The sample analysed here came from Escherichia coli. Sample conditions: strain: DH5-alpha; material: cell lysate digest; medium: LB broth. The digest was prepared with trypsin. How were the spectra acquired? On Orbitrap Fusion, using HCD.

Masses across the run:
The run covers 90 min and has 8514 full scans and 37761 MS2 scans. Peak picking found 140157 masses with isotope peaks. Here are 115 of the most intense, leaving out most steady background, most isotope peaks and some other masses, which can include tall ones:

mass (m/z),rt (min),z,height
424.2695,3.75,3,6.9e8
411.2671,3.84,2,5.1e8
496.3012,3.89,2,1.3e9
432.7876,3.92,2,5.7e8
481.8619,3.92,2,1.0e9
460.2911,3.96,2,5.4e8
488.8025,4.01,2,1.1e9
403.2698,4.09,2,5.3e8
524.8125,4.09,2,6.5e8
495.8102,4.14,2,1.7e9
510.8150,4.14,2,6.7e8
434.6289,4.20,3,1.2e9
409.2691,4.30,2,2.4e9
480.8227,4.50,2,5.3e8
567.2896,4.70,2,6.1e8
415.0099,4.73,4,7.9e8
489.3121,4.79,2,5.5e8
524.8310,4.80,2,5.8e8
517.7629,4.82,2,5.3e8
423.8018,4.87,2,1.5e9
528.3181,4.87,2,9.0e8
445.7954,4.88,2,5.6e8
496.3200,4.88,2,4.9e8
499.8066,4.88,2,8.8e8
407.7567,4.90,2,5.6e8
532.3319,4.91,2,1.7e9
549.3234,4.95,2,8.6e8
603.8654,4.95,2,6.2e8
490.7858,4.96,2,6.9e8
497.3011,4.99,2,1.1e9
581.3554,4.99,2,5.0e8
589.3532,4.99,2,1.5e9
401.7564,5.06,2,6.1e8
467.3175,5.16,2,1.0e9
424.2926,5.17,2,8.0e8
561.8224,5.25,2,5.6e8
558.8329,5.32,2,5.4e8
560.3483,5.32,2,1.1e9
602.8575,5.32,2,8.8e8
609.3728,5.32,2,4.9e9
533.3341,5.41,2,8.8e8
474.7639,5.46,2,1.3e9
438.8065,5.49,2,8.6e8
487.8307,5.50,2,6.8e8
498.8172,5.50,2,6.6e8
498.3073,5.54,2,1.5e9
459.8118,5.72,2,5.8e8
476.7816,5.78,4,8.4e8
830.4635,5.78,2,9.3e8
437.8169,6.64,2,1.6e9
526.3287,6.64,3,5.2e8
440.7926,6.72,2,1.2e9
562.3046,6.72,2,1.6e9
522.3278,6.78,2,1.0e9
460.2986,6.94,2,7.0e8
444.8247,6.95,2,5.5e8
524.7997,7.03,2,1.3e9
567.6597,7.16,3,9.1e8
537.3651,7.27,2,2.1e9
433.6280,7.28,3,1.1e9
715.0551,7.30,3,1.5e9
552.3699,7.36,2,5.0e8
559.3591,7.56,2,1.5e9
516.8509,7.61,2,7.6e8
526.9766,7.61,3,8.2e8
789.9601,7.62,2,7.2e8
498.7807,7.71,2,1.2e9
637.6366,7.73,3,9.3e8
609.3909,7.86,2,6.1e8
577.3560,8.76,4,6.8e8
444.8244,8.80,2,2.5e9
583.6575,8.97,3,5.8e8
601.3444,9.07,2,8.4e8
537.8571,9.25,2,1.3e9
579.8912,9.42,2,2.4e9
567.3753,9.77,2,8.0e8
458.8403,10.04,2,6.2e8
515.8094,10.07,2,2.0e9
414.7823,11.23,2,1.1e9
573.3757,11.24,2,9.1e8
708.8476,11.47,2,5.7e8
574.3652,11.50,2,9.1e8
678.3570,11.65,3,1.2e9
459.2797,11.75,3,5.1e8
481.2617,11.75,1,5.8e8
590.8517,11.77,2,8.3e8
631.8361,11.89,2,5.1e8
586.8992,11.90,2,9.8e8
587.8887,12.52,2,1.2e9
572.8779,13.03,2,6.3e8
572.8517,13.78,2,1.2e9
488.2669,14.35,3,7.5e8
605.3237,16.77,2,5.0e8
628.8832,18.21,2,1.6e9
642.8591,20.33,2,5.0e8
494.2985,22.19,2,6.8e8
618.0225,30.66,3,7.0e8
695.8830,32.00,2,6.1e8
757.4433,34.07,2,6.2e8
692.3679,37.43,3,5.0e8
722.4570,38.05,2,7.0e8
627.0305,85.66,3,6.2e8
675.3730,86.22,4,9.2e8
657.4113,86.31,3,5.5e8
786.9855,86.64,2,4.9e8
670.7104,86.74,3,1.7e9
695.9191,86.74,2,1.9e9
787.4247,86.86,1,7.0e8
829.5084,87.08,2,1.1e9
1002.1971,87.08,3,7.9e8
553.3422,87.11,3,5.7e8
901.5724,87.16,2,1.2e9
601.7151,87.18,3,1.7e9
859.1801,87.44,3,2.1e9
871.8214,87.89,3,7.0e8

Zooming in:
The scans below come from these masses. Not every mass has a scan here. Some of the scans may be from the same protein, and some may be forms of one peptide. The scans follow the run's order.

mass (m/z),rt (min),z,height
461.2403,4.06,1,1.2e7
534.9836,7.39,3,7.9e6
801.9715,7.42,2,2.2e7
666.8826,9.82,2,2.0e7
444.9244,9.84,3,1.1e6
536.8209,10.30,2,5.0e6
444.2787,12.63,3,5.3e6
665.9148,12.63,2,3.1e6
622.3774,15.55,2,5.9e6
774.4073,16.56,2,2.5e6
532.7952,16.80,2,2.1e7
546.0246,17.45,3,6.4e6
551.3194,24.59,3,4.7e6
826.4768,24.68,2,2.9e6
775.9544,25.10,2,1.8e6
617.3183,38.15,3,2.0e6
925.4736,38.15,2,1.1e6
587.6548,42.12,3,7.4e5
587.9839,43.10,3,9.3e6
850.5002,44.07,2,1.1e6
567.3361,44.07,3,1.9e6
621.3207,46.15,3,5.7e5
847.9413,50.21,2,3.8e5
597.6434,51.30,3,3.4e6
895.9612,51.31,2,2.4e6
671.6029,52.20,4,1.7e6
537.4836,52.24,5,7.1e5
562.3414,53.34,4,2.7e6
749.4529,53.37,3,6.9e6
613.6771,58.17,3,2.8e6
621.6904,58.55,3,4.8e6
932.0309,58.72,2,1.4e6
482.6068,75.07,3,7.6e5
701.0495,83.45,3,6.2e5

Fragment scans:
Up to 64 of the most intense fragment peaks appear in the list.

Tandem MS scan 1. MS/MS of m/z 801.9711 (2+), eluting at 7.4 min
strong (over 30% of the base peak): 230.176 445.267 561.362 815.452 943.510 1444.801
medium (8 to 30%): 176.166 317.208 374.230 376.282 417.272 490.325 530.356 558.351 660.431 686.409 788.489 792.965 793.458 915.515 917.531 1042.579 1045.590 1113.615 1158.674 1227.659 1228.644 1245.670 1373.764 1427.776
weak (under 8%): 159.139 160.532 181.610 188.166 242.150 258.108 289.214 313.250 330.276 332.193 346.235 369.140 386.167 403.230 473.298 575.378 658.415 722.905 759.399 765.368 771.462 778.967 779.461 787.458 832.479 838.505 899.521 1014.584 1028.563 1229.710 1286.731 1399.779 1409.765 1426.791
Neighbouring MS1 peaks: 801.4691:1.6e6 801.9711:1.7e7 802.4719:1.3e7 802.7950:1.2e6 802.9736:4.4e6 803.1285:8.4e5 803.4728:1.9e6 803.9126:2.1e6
Suggested sequence: (tmt)-SGALQEQVANK(tmt) [99%]
From: Methionine--tRNA ligase (metG, Q8X7E7)
What each peak is:
- 376.28: y1
- 490.33: y2
- 561.36: y3
- 660.43: y4
- 788.49: y5
- 917.53: y6
- 1045.59: y7
- 1158.67: y8
- 1229.71: y9
- 1286.73: y10
- 317.21: b1
- 374.23: b2
- 445.27: b3
- 558.35: b4
- 686.41: b5
- 815.45: b6
- 943.51: b7
- 1042.58: b8
- 1113.62: b9
- 1227.66: b10
- 473.30: y2-NH3
- 771.46: y5-NH3
- 899.52: y6-H2O
- 1028.56: y7-NH3
- 289.21: a1
- 346.24: a2
- 417.27: a3
- 530.36: a4
- 658.42: a5
- 787.46: a6
- 915.52: a7
- 1014.58: a8
- 792.97: prec-H2O^2
- 793.46: prec-NH3^2
- 242.15: int(LQ)
- 258.11: int(QE)
- 386.17: int(QEQ)

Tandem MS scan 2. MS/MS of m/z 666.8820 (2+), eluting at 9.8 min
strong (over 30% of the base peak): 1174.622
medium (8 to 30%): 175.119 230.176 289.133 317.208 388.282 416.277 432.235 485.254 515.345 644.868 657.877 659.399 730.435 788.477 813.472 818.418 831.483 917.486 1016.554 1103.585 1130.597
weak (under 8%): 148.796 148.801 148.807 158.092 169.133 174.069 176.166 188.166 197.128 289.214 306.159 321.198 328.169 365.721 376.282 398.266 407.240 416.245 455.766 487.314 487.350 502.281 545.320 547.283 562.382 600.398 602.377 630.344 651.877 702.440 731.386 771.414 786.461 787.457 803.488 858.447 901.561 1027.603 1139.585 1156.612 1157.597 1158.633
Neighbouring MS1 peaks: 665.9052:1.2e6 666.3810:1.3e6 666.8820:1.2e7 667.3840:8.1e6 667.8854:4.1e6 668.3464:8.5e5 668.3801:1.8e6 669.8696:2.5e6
Suggested sequence: (tmt)-SVVSGATPVMR [99%]
From: Methionine--tRNA ligase (metG, Q8X7E7)
What each peak is:
- 175.12: y1
- 306.16: y2
- 502.28: y4
- 731.39: y7
- 818.42: y8
- 917.49: y9
- 1016.55: y10
- 317.21: b1
- 416.28: b2
- 515.35: b3
- 602.38: b4
- 659.40: b5
- 730.44: b6
- 831.48: b7
- 1027.60: b9
- 1158.63: b10
- 158.09: y1-NH3
- 289.13: y2-NH3
- 485.25: y4-NH3
- 398.27: b2-H2O
- 813.47: b7-H2O
- 388.28: a2
- 487.35: a3
- 702.44: a6
- 803.49: a7
- 657.88: prec-H2O^2
- 169.13: int(PV-CO)
- 197.13: int(PV)
- 328.17: int(PVM)

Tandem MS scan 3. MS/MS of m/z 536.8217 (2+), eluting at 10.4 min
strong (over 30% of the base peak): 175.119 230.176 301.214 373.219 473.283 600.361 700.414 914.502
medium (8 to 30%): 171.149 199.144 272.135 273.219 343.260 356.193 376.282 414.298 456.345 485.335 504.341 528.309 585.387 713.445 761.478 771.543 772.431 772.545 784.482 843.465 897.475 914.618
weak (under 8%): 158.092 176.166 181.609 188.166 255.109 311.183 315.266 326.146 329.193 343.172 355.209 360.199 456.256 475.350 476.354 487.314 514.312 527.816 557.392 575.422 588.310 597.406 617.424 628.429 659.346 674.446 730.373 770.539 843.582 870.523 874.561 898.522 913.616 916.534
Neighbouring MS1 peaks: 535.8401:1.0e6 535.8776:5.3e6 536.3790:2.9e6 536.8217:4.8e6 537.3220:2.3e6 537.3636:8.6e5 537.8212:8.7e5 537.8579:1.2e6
Suggested sequence: (tmt)-ALADLANR [99%]
From: Methionine--tRNA ligase (metG, Q8X7E7)
What each peak is:
- 175.12: y1
- 360.20: y3
- 473.28: y4
- 588.31: y5
- 659.35: y6
- 772.43: y7
- 414.30: b2
- 485.34: b3
- 600.36: b4
- 713.45: b5
- 784.48: b6
- 898.52: b7
- 158.09: y1-NH3
- 272.14: y2-NH3
- 343.17: y3-NH3
- 456.26: y4-NH3
- 870.52: a7
- 527.82: prec-H2O^2
- 528.31: prec-NH3^2

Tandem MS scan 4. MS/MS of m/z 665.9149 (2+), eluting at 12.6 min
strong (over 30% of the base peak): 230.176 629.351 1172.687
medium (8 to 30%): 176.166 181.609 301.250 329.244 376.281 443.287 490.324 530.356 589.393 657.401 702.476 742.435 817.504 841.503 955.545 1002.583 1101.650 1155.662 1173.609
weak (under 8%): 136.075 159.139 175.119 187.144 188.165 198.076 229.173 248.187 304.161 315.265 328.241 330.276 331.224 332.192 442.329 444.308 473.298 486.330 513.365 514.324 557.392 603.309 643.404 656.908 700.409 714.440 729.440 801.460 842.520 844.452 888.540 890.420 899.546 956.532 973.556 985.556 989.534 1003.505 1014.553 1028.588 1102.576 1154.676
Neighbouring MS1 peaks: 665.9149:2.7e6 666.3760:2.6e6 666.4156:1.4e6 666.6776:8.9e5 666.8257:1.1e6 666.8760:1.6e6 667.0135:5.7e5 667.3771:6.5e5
Suggested sequence: (tmt)-VNADIVNK(tmt) [99%]
From: Methionine--tRNA ligase (metG, Q8X7E7)
What each peak is:
- 376.28: y1
- 490.32: y2
- 589.39: y3
- 702.48: y4
- 817.50: y5
- 888.54: y6
- 1002.58: y7
- 329.24: b1
- 443.29: b2
- 514.32: b3
- 629.35: b4
- 742.44: b5
- 841.50: b6
- 955.55: b7
- 473.30: y2-NH3
- 985.56: y7-NH3
- 301.25: a1
- 486.33: a3
- 714.44: a5
- 656.91: prec-H2O^2
- 657.40: prec-NH3^2
Probably co-isolated: (tmt)-VIASELGEER, charge 2, m/z 666.38; its peaks: y1 175.12, b2 442.33, b3 513.37, b5 729.44, b6 842.52, b7 899.55, b8 1028.59

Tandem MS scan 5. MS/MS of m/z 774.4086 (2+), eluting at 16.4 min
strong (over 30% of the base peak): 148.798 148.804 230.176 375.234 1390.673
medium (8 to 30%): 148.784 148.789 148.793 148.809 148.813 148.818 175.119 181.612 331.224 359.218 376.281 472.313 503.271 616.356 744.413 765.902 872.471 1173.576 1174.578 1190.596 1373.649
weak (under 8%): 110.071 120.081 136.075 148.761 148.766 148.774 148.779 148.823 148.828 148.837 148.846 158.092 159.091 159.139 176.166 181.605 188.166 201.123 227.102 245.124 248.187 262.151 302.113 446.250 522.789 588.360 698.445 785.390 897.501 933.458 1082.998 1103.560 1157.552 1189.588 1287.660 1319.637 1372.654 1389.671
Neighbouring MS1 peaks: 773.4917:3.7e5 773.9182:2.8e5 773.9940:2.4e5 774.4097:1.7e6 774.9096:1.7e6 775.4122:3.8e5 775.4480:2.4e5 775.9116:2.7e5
Suggested sequence: (tmt)-ESGLQQWDISR [99%]
From: Methionine--tRNA ligase (metG, Q8X7E7)
What each peak is:
- 175.12: y1
- 262.15: y2
- 375.23: y3
- 1189.59: y10
- 359.22: b1
- 446.25: b2
- 503.27: b3
- 616.36: b4
- 744.41: b5
- 872.47: b6
- 1173.58: b8
- 158.09: y1-NH3
- 245.12: y2-NH3
- 331.22: a1
- 588.36: a4
- 765.90: prec-NH3^2
- 159.09: W immonium

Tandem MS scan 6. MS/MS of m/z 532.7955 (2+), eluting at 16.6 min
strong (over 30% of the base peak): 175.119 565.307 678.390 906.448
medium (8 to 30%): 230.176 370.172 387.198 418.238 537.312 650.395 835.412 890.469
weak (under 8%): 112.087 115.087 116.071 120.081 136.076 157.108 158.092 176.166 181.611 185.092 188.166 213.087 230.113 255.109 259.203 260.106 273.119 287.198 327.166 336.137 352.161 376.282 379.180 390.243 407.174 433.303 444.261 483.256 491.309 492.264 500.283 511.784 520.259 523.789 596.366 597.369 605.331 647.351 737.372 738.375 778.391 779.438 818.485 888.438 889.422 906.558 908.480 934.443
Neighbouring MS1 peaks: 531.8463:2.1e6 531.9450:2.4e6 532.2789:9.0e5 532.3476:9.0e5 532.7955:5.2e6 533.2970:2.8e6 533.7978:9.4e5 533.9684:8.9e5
Suggested sequence: (tmt)-GMFLPDR [98%]
From: Methionine--tRNA ligase (metG, Q8X7E7)
What each peak is:
- 175.12: y1
- 387.20: y3
- 500.28: y4
- 647.35: y5
- 778.39: y6
- 678.39: b4
- 890.47: b6
- 157.11: y1-H2O
- 158.09: y1-NH3
- 273.12: y2-NH3
- 370.17: y3-NH3
- 483.26: y4-NH3
- 523.79: prec-H2O^2
- 185.09: int(PD-CO)
- 213.09: int(PD)
- 112.09: R-NH3 immonium
- 120.08: F immonium

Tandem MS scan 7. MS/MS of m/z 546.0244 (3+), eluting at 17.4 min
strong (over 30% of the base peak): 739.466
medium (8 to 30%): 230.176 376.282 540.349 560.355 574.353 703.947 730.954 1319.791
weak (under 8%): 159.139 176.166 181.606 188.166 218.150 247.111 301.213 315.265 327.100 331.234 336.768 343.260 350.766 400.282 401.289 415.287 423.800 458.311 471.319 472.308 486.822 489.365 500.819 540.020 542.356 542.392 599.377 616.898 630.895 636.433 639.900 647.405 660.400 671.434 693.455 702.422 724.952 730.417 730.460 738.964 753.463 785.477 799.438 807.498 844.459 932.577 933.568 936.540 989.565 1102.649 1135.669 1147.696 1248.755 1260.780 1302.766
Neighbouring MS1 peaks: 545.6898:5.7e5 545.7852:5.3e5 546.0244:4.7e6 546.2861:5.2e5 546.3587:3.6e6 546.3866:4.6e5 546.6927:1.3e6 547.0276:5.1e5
Suggested sequence: (tmt)-LK(tmt)ENGFIK(tmt) [99%]
From: Methionine--tRNA ligase (metG, Q8X7E7)
What each peak is:
- 376.28: y1
- 489.37: y2
- 636.43: y3
- 693.46: y4
- 807.50: y5
- 936.54: y6
- 647.41: y7^2
- 343.26: b1
- 350.77: b2^2
- 415.29: b3^2
- 472.31: b4^2
- 500.82: b5^2
- 1147.70: b6
- 574.35: b6^2
- 1260.78: b7
- 630.90: b7^2
- 315.27: a1
- 540.02: prec-H2O^3
- 540.35: prec-NH3^3

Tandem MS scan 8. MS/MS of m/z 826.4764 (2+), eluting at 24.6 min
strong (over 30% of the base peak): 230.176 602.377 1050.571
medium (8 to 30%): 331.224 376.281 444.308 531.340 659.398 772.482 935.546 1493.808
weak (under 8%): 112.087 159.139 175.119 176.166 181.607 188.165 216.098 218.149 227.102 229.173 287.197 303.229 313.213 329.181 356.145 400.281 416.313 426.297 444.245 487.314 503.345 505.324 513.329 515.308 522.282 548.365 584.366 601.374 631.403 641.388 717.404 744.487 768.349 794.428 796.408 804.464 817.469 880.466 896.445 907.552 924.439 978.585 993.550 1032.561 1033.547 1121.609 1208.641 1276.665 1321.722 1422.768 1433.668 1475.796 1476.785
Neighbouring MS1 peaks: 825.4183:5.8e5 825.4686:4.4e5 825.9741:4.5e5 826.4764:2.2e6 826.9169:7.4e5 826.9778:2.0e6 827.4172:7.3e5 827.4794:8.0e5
Suggested sequence: (tmt)-TISQLYDPEK(tmt) [99%]
From: Methionine--tRNA ligase (metG, Q8X7E7)
What each peak is:
- 376.28: y1
- 505.32: y2
- 602.38: y3
- 717.40: y4
- 880.47: y5
- 993.55: y6
- 1121.61: y7
- 1208.64: y8
- 1321.72: y9
- 331.22: b1
- 444.31: b2
- 531.34: b3
- 659.40: b4
- 772.48: b5
- 935.55: b6
- 1050.57: b7
- 1276.67: b9
- 487.31: y2-H2O
- 584.37: y3-H2O
- 426.30: b2-H2O
- 513.33: b3-H2O
- 641.39: b4-H2O
- 1032.56: b7-H2O
- 1033.55: b7-NH3
- 303.23: a1
- 416.31: a2
- 503.35: a3
- 631.40: a4
- 744.49: a5
- 907.55: a6
- 817.47: prec-H2O^2
- 216.10: int(SQ)
- 227.10: int(PE)
- 329.18: int(ISQ)

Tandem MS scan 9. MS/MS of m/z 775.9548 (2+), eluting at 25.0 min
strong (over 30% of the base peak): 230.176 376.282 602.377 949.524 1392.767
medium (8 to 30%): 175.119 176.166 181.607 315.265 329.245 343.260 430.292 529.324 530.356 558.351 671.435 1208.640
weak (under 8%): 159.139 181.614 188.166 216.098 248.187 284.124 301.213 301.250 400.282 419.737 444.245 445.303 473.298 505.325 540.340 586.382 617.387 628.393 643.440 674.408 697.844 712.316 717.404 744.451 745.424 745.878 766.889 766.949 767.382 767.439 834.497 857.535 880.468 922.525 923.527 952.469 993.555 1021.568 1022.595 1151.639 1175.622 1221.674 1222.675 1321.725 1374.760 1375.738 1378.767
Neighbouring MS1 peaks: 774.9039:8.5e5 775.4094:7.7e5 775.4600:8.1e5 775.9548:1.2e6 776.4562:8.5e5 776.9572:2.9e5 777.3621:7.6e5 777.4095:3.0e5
Relative to scan 8, this peptide measures about 101.04 Da lighter. The peaks in common include scan 8's y1, y2, y3, y4, y5, y6 and y8. Shifted by that mass: scan 8's b2 to 343.26 (b1 here), b3 to 430.29 (b2 here), b4 to 558.35 (b3 here), b5 to 671.44 (b4 here), b6 to 834.50 (b5 here).
Suggested sequence: (tmt)-ISQLYDPEK(tmt) [99%]
From: Methionine--tRNA ligase (metG, Q8X7E7)
What each peak is:
- 376.28: y1
- 505.33: y2
- 602.38: y3
- 717.40: y4
- 880.47: y5
- 993.56: y6
- 1208.64: y8
- 343.26: b1
- 430.29: b2
- 558.35: b3
- 671.44: b4
- 834.50: b5
- 949.52: b6
- 1175.62: b8
- 540.34: b3-H2O
- 315.27: a1
- 530.36: a3
- 643.44: a4
- 766.95: prec-H2O^2
- 767.44: prec-NH3^2
- 216.10: int(SQ)

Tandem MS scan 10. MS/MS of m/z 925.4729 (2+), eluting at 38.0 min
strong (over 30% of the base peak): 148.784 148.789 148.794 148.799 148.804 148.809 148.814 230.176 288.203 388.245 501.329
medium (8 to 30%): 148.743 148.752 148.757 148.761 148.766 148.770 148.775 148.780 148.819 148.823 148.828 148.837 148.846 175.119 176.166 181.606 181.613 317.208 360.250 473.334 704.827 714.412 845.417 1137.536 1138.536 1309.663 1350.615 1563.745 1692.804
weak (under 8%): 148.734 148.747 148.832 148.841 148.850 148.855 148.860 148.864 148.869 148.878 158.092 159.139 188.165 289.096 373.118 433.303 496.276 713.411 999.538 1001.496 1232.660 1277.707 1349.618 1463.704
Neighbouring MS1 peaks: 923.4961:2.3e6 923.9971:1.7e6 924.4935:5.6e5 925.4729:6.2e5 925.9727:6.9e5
Suggested sequence: (tmt)-SALPDC(cam)QFVEADIR [99%]
From: Trans-aconitate 2-methyltransferase (tam, Q8XAZ2)
What each peak is:
- 175.12: y1
- 288.20: y2
- 1137.54: y9
- 1349.62: y11
- 317.21: b1
- 388.25: b2
- 501.33: b3
- 713.41: b5
- 1001.50: b7
- 158.09: y1-NH3
- 360.25: a2
- 473.33: a3
- 373.12: int(PDC(cam))

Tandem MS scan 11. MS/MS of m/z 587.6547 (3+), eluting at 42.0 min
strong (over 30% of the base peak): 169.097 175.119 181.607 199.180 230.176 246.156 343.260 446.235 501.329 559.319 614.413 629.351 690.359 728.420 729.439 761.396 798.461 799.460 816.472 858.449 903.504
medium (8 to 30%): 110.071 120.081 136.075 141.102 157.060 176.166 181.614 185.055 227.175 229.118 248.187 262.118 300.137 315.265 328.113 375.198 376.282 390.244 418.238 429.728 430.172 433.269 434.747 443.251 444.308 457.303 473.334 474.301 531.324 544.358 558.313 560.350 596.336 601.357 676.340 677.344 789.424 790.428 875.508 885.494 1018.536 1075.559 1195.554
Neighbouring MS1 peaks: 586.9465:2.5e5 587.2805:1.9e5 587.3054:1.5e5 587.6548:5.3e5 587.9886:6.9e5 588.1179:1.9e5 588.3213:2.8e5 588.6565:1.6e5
Suggested sequence: (tmt)-ITGIDSSPAMIAEAR [99%]
From: Trans-aconitate 2-methyltransferase (tam, Q8XAZ2)
What each peak is:
- 175.12: y1
- 246.16: y2
- 375.20: y3
- 446.24: y4
- 559.32: y5
- 690.36: y6
- 761.40: y7
- 858.45: y8
- 429.73: y8^2
- 614.41: b4
- 729.44: b5
- 816.47: b6
- 903.50: b7
- 798.46: b6-H2O
- 885.49: b7-H2O
- 875.51: a7
- 141.10: int(PA-CO)
- 169.10: int(PA)
- 229.12: int(ID)
- 300.14: int(PAM)

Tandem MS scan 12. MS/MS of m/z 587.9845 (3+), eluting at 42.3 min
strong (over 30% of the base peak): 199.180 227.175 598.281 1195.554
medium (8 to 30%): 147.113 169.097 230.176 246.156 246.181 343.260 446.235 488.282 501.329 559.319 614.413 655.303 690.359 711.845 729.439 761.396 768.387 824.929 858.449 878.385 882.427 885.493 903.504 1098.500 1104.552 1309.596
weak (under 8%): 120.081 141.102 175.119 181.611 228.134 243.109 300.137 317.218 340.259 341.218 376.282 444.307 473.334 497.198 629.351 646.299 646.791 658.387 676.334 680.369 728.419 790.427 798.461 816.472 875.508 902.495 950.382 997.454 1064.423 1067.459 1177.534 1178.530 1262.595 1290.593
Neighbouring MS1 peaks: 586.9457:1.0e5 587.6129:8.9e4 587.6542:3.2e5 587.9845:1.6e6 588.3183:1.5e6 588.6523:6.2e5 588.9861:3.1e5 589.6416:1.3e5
Suggested sequence: (tmt)-ITGIDSSPAMIAEAR at M+1 [90%]
From: Trans-aconitate 2-methyltransferase (tam, Q8XAZ2)
What each peak is:
- 175.12: y1
- 246.16: y2
- 446.24: y4
- 559.32: y5
- 690.36: y6
- 761.40: y7
- 858.45: y8
- 343.26: b1
- 444.31: b2
- 501.33: b3
- 614.41: b4
- 729.44: b5
- 816.47: b6
- 903.50: b7
- 798.46: b6-H2O
- 885.49: b7-H2O
- 473.33: a3
- 875.51: a7
- 300.14: int(PAM)

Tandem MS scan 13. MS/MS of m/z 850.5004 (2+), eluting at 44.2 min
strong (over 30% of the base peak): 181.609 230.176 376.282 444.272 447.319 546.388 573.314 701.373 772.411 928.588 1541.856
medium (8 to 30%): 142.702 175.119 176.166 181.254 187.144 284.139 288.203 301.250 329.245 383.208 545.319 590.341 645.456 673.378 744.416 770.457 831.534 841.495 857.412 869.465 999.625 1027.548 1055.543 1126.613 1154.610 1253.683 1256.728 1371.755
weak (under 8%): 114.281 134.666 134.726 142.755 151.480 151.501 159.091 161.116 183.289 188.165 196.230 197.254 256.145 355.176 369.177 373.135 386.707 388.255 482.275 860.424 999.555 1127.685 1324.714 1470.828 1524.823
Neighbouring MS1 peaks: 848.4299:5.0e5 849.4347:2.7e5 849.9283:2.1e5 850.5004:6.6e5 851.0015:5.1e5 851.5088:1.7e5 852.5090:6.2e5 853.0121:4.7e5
Suggested sequence: (tmt)-VDEQAPWVVAK(tmt) [99%]
From: Methionine--tRNA ligase (metG, Q8X7E7)
What each peak is:
- 376.28: y1
- 447.32: y2
- 546.39: y3
- 645.46: y4
- 831.53: y5
- 928.59: y6
- 999.63: y7
- 1127.69: y8
- 1256.73: y9
- 1371.76: y10
- 329.25: b1
- 444.27: b2
- 573.31: b3
- 701.37: b4
- 772.41: b5
- 869.47: b6
- 1055.54: b7
- 1154.61: b8
- 1253.68: b9
- 1324.71: b10
- 301.25: a1
- 545.32: a3
- 673.38: a4
- 744.42: a5
- 1027.55: a7
- 1126.61: a8
- 841.50: prec-H2O^2
- 256.15: int(PW-CO)
- 284.14: int(PW)
- 373.14: int(DEQ)
- 159.09: W immonium

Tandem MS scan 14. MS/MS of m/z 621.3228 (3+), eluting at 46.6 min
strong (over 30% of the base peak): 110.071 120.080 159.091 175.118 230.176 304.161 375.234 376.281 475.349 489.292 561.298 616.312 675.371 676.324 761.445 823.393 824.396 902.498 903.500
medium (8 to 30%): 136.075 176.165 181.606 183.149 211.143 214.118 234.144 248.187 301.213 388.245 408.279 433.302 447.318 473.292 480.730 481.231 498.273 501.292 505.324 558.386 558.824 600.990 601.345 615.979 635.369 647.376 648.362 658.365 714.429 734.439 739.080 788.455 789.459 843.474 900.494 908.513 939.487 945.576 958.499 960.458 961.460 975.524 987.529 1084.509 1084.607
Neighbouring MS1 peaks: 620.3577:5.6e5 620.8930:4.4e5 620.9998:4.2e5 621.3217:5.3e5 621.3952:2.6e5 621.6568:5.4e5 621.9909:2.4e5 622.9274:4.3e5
Suggested sequence: (tmt)-ASTWLNHFDADSLR [99%]
From: Methionine--tRNA ligase (metG, Q8X7E7)
What each peak is:
- 175.12: y1
- 375.23: y3
- 561.30: y5
- 676.32: y6
- 823.39: y7
- 960.46: y8
- 480.73: y8^2
- 301.21: b1
- 388.25: b2
- 489.29: b3
- 675.37: b4
- 788.46: b5
- 902.50: b6
- 647.38: a4
- 110.07: H immonium
- 120.08: F immonium
- 159.09: W immonium
- 903.50: b6+i

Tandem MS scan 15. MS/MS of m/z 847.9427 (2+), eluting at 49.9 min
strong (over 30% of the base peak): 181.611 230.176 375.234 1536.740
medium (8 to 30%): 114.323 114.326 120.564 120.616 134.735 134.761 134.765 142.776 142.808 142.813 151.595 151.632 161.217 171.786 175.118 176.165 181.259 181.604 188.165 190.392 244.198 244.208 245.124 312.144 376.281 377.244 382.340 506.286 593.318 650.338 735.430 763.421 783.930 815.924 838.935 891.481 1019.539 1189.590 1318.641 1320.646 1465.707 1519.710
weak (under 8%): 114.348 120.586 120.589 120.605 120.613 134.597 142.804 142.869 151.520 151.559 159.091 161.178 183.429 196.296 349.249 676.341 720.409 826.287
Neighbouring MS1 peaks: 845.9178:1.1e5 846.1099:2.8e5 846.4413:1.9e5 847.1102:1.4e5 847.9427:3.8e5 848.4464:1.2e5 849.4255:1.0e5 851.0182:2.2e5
Against scan 5, this peptide measures about 147.07 Da heavier. Shared peaks include that scan's y1, y3 and y10. Moved by the same mass: scan 5's b1 to 506.29 (b2 here), b2 to 593.32 (b3 here), b3 to 650.34 (b4 here), b4 to 763.42 (b5 here), b5 to 891.48 (b6 here).
Suggested sequence: (tmt)-FESGLQQWDISR [99%]
From: Methionine--tRNA ligase (metG, Q8X7E7)
What each peak is:
- 175.12: y1
- 375.23: y3
- 676.34: y5
- 1189.59: y10
- 1318.64: y11
- 377.24: b1
- 506.29: b2
- 593.32: b3
- 650.34: b4
- 763.42: b5
- 891.48: b6
- 1019.54: b7
- 1320.65: b9
- 245.12: y2-NH3
- 349.25: a1
- 735.43: a5
- 838.94: prec-H2O^2
- 159.09: W immonium

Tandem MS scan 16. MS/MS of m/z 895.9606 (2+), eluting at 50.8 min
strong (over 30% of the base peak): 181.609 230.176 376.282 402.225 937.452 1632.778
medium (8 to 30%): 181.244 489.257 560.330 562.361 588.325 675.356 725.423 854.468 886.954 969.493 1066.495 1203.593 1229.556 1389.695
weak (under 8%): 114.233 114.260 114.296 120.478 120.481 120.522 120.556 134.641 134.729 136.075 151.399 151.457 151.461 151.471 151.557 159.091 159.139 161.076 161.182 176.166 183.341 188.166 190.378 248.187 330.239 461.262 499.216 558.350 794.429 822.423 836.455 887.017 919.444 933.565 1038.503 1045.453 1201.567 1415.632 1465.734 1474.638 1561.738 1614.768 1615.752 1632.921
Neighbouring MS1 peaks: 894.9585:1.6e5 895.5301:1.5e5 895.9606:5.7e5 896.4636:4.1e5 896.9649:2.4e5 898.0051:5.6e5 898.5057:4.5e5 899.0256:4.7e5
Suggested sequence: (tmt)-GDSVSFDEYWK(tmt) [99%]
From: Methionine--tRNA ligase (metG, Q8X7E7)
What each peak is:
- 376.28: y1
- 562.36: y2
- 725.42: y3
- 854.47: y4
- 969.49: y5
- 1203.59: y7
- 1389.70: y9
- 402.23: b2
- 489.26: b3
- 588.33: b4
- 675.36: b5
- 822.42: b6
- 937.45: b7
- 1066.50: b8
- 1229.56: b9
- 1415.63: b10
- 836.46: y4-H2O
- 919.44: b7-H2O
- 461.26: a3
- 560.33: a4
- 794.43: a6
- 1038.50: a8
- 1201.57: a9
- 886.95: prec-H2O^2
- 136.08: Y immonium
- 159.09: W immonium

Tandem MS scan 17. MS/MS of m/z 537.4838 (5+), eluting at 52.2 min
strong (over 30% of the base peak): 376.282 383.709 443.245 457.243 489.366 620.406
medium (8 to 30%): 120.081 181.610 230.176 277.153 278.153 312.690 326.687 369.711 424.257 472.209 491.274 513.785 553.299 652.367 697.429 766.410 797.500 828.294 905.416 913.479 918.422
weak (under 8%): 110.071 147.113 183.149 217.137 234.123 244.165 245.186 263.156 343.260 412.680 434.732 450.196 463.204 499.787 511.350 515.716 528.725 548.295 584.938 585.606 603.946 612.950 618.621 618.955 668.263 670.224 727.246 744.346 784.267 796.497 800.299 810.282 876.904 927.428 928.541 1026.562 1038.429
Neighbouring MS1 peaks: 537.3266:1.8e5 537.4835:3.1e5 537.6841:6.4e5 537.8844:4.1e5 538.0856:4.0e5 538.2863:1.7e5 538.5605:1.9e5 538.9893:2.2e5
Suggested sequence: (tmt)-GHEVNFIC(cam)ADDAHGTPIMLK(tmt) [99%]
From: Methionine--tRNA ligase (metG, Q8X7E7)
What each peak is:
- 376.28: y1
- 489.37: y2
- 245.19: y2^2
- 620.41: y3
- 424.26: b2
- 553.30: b3
- 277.15: b3^2
- 652.37: b4
- 326.69: b4^2
- 766.41: b5
- 383.71: b5^2
- 913.48: b6
- 457.24: b6^2
- 1026.56: b7
- 513.79: b7^2
- 744.35: b11^2
- 876.90: b14^2
- 584.94: b14^3
- 927.43: b15^2
- 618.62: b15^3
- 918.42: b15-H2O^2
- 110.07: H immonium
- 120.08: F immonium
- 618.96: b15^3+i

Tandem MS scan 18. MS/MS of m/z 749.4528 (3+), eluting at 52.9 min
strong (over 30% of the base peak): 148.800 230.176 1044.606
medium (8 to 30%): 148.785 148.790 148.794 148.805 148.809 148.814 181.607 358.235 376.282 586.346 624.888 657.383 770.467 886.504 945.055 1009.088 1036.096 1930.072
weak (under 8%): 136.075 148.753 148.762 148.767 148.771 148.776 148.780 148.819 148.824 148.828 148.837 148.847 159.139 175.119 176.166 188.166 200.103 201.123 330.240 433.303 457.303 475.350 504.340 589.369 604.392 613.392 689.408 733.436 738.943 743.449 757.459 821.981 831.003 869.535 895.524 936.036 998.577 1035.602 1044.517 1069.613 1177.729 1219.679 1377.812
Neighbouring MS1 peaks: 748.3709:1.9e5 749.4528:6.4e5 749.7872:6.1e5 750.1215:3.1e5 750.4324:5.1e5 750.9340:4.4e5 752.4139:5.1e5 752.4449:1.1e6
Suggested sequence: (tmt)-QVEALVEASK(tmt)EEVK(tmt) [99%]
From: Methionine--tRNA ligase (metG, Q8X7E7)
What each peak is:
- 376.28: y1
- 475.35: y2
- 604.39: y3
- 733.44: y4
- 1177.73: y6
- 589.37: y6^2
- 624.89: y7^2
- 1377.81: y8
- 689.41: y8^2
- 738.94: y9^2
- 831.00: y11^2
- 895.52: y12^2
- 945.06: y13^2
- 358.24: b1
- 457.30: b2
- 586.35: b3
- 657.38: b4
- 770.47: b5
- 869.54: b6
- 998.58: b7
- 1069.61: b8
- 757.46: b10^2
- 821.98: b11^2
- 886.50: b12^2
- 936.04: b13^2
- 330.24: a1
- 743.45: prec-H2O^3

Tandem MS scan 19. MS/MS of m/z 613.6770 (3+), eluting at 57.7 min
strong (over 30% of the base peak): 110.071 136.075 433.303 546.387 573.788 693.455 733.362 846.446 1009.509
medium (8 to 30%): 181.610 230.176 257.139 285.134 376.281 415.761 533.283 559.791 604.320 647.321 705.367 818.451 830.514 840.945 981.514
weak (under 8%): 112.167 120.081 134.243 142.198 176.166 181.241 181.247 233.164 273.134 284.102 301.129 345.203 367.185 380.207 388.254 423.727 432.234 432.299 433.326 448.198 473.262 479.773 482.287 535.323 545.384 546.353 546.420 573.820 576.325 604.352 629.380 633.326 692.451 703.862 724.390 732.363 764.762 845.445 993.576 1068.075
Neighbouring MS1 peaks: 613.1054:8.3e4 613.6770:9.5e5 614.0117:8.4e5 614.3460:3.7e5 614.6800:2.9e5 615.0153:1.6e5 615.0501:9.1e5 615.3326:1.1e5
Suggested sequence: (tmt)-DSTAELYHFIGK(tmt) [99%]
From: Methionine--tRNA ligase (metG, Q8X7E7)
What each peak is:
- 376.28: y1
- 433.30: y2
- 546.39: y3
- 693.46: y4
- 830.51: y5
- 415.76: y5^2
- 993.58: y6
- 345.20: b1
- 432.23: b2
- 533.28: b3
- 604.32: b4
- 733.36: b5
- 846.45: b6
- 1009.51: b7
- 573.79: b8^2
- 647.32: b9^2
- 703.86: b10^2
- 732.36: b11^2
- 576.33: a4
- 705.37: a5
- 818.45: a6
- 981.51: a7
- 257.14: int(HF-CO)
- 273.13: int(YH-CO)
- 285.13: int(HF)
- 301.13: int(YH)
- 448.20: int(YHF)
- 110.07: H immonium
- 120.08: F immonium
- 136.08: Y immonium

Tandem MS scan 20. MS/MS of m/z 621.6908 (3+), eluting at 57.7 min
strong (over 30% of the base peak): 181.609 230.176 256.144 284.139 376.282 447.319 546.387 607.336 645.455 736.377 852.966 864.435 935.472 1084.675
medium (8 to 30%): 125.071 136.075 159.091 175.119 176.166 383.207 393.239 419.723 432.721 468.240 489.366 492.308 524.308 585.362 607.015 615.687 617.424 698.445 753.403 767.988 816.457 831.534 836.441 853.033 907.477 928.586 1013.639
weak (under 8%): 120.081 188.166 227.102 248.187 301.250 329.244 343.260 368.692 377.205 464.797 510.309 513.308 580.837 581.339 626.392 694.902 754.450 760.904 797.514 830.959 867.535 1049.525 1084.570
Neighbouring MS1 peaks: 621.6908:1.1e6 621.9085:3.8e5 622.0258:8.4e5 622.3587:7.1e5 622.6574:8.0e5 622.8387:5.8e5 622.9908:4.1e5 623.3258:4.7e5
Relative to scan 13, this peptide measures about 163.06 Da heavier. Recurring here: that scan's y1, y2, y3, y4, y5 and y6. Moved by the same mass: that scan's b1 to 492.31 (b2 here), b2 to 607.34 (b3 here), b3 to 736.38 (b4 here), b4 to 864.44 (b5 here), b5 to 935.47 (b6 here).
Suggested sequence: (tmt)-YVDEQAPWVVAK(tmt) [99%]
From: Methionine--tRNA ligase (metG, Q8X7E7)
What each peak is:
- 376.28: y1
- 447.32: y2
- 546.39: y3
- 645.46: y4
- 831.53: y5
- 928.59: y6
- 464.80: y6^2
- 393.24: b1
- 492.31: b2
- 607.34: b3
- 736.38: b4
- 864.44: b5
- 935.47: b6
- 836.44: a5
- 907.48: a6
- 615.69: prec-H2O^3
- 136.08: Y immonium
- 159.09: W immonium

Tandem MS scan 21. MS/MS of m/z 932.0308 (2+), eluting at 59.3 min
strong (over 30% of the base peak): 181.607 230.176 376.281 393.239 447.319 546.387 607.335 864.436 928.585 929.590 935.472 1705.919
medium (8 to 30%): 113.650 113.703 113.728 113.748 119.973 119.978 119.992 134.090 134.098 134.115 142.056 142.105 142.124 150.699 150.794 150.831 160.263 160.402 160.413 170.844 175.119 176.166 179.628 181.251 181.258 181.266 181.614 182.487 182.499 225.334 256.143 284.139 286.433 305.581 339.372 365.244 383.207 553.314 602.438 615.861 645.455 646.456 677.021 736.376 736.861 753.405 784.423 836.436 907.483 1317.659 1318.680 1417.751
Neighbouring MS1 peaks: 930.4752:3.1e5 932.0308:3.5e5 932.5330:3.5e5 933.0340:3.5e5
Same neutral mass as scan 20, at another charge, but 2 min later. The peaks in common include that scan's b4, b5, b6, y1, y2, y3, y4 and y6.
Suggested sequence: (tmt)-YVDEQAPWVVAK(tmt) [99%]
From: Methionine--tRNA ligase (metG, Q8X7E7)
What each peak is:
- 376.28: y1
- 447.32: y2
- 546.39: y3
- 645.46: y4
- 928.59: y6
- 393.24: b1
- 607.34: b3
- 736.38: b4
- 864.44: b5
- 935.47: b6
- 1317.66: b9
- 365.24: a1
- 836.44: a5
- 907.48: a6
- 553.31: int(PWVVA)

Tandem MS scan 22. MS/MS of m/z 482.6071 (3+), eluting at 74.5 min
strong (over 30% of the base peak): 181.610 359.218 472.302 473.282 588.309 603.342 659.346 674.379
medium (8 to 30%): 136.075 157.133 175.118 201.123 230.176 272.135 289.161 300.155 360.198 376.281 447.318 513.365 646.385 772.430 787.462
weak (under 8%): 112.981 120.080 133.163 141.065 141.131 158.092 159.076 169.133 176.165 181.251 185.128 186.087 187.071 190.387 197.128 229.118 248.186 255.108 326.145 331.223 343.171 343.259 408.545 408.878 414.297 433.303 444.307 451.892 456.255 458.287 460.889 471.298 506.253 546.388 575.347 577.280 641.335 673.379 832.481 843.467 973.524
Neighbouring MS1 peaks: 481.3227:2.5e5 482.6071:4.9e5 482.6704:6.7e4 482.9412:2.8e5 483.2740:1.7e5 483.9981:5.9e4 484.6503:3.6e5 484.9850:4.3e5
Compared with scan 3, this peptide measures about 373.17 Da heavier. The peaks in common include that scan's y1, y3, y4, y5, y6 and y7. Shifted by that mass: that scan's b2 to 787.46 (b5 here), b4 to 973.52 (b7 here).
Suggested sequence: (tmt)-EIMALADLANR [99%]
From: Methionine--tRNA ligase (metG, Q8X7E7)
What each peak is:
- 175.12: y1
- 289.16: y2
- 360.20: y3
- 473.28: y4
- 588.31: y5
- 659.35: y6
- 772.43: y7
- 843.47: y8
- 603.34: b3
- 674.38: b4
- 787.46: b5
- 973.52: b7
- 158.09: y1-NH3
- 272.14: y2-NH3
- 343.17: y3-NH3
- 456.26: y4-NH3
- 641.34: y6-H2O
- 575.35: a3
- 157.13: int(AL-CO)
- 159.08: int(AD-CO)
- 185.13: int(AL)
- 186.09: int(AN)
- 187.07: int(AD)
- 201.12: int(DL-CO)
- 229.12: int(DL)
- 300.16: int(LAD)

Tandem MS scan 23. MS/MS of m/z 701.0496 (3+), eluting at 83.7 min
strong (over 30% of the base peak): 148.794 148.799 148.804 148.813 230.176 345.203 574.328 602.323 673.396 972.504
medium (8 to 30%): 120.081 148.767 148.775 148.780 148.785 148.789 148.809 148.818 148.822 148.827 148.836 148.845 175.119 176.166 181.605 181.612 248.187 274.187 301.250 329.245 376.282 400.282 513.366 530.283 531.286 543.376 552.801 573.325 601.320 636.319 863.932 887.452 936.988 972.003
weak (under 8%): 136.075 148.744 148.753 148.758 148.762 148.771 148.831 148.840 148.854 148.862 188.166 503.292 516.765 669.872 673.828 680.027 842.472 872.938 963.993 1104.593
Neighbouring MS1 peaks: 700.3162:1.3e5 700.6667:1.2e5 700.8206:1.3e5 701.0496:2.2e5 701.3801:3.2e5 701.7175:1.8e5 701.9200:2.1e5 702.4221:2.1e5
Suggested sequence: none found

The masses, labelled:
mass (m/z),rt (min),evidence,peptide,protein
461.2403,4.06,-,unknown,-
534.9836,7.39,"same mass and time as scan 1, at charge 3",(tmt)-SGALQEQVANK(tmt),metG
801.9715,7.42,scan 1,(tmt)-SGALQEQVANK(tmt),metG
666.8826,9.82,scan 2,(tmt)-SVVSGATPVMR,metG
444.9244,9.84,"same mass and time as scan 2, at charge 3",(tmt)-SVVSGATPVMR,metG
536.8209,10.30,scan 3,(tmt)-ALADLANR,metG
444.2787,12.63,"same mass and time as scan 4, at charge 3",(tmt)-VNADIVNK(tmt),metG
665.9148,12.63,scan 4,(tmt)-VNADIVNK(tmt),metG
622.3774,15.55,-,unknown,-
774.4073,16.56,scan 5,(tmt)-ESGLQQWDISR,metG
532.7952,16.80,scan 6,(tmt)-GMFLPDR,metG
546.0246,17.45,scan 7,(tmt)-LK(tmt)ENGFIK(tmt),metG
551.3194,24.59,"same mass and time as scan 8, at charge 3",(tmt)-TISQLYDPEK(tmt),metG
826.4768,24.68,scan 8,(tmt)-TISQLYDPEK(tmt),metG
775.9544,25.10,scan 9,(tmt)-ISQLYDPEK(tmt),metG
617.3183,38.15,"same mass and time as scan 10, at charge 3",(tmt)-SALPDC(cam)QFVEADIR,tam
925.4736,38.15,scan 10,(tmt)-SALPDC(cam)QFVEADIR,tam
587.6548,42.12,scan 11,(tmt)-ITGIDSSPAMIAEAR,tam
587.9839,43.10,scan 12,(tmt)-ITGIDSSPAMIAEAR at M+1,tam
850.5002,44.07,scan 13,(tmt)-VDEQAPWVVAK(tmt),metG
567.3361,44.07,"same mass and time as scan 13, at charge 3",(tmt)-VDEQAPWVVAK(tmt),metG
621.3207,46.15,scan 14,(tmt)-ASTWLNHFDADSLR,metG
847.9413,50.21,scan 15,(tmt)-FESGLQQWDISR,metG
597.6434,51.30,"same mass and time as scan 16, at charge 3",(tmt)-GDSVSFDEYWK(tmt),metG
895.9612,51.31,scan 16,(tmt)-GDSVSFDEYWK(tmt),metG
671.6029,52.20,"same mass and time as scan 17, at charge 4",(tmt)-GHEVNFIC(cam)ADDAHGTPIMLK(tmt),metG
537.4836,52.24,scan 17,(tmt)-GHEVNFIC(cam)ADDAHGTPIMLK(tmt),metG
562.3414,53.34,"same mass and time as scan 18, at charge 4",(tmt)-QVEALVEASK(tmt)EEVK(tmt),metG
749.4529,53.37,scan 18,(tmt)-QVEALVEASK(tmt)EEVK(tmt),metG
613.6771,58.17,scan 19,(tmt)-DSTAELYHFIGK(tmt),metG
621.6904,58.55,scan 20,(tmt)-YVDEQAPWVVAK(tmt),metG
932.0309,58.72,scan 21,(tmt)-YVDEQAPWVVAK(tmt),metG
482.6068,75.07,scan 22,(tmt)-EIMALADLANR,metG
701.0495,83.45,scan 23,unknown,-

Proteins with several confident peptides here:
- Scans 1, 2, 3, 4, 5, 6, 7, 8, 9, 13, 14, 15, 16, 17, 18, 19, 20, 21 and 22: 18 peptides of Methionine--tRNA ligase (metG, Q8X7E7). These scans cover residues 43-62, 114-121, 124-140, 176-186, 208-218, 223-234, 273-283, 285-296, 344-357, 382-389, 444-466 and 539-552 of its 677 residues.
- Scans 10, 11 and 12: 2 peptides of Trans-aconitate 2-methyltransferase (tam, Q8XAZ2). These scans cover residues 58-86 of its 252 residues.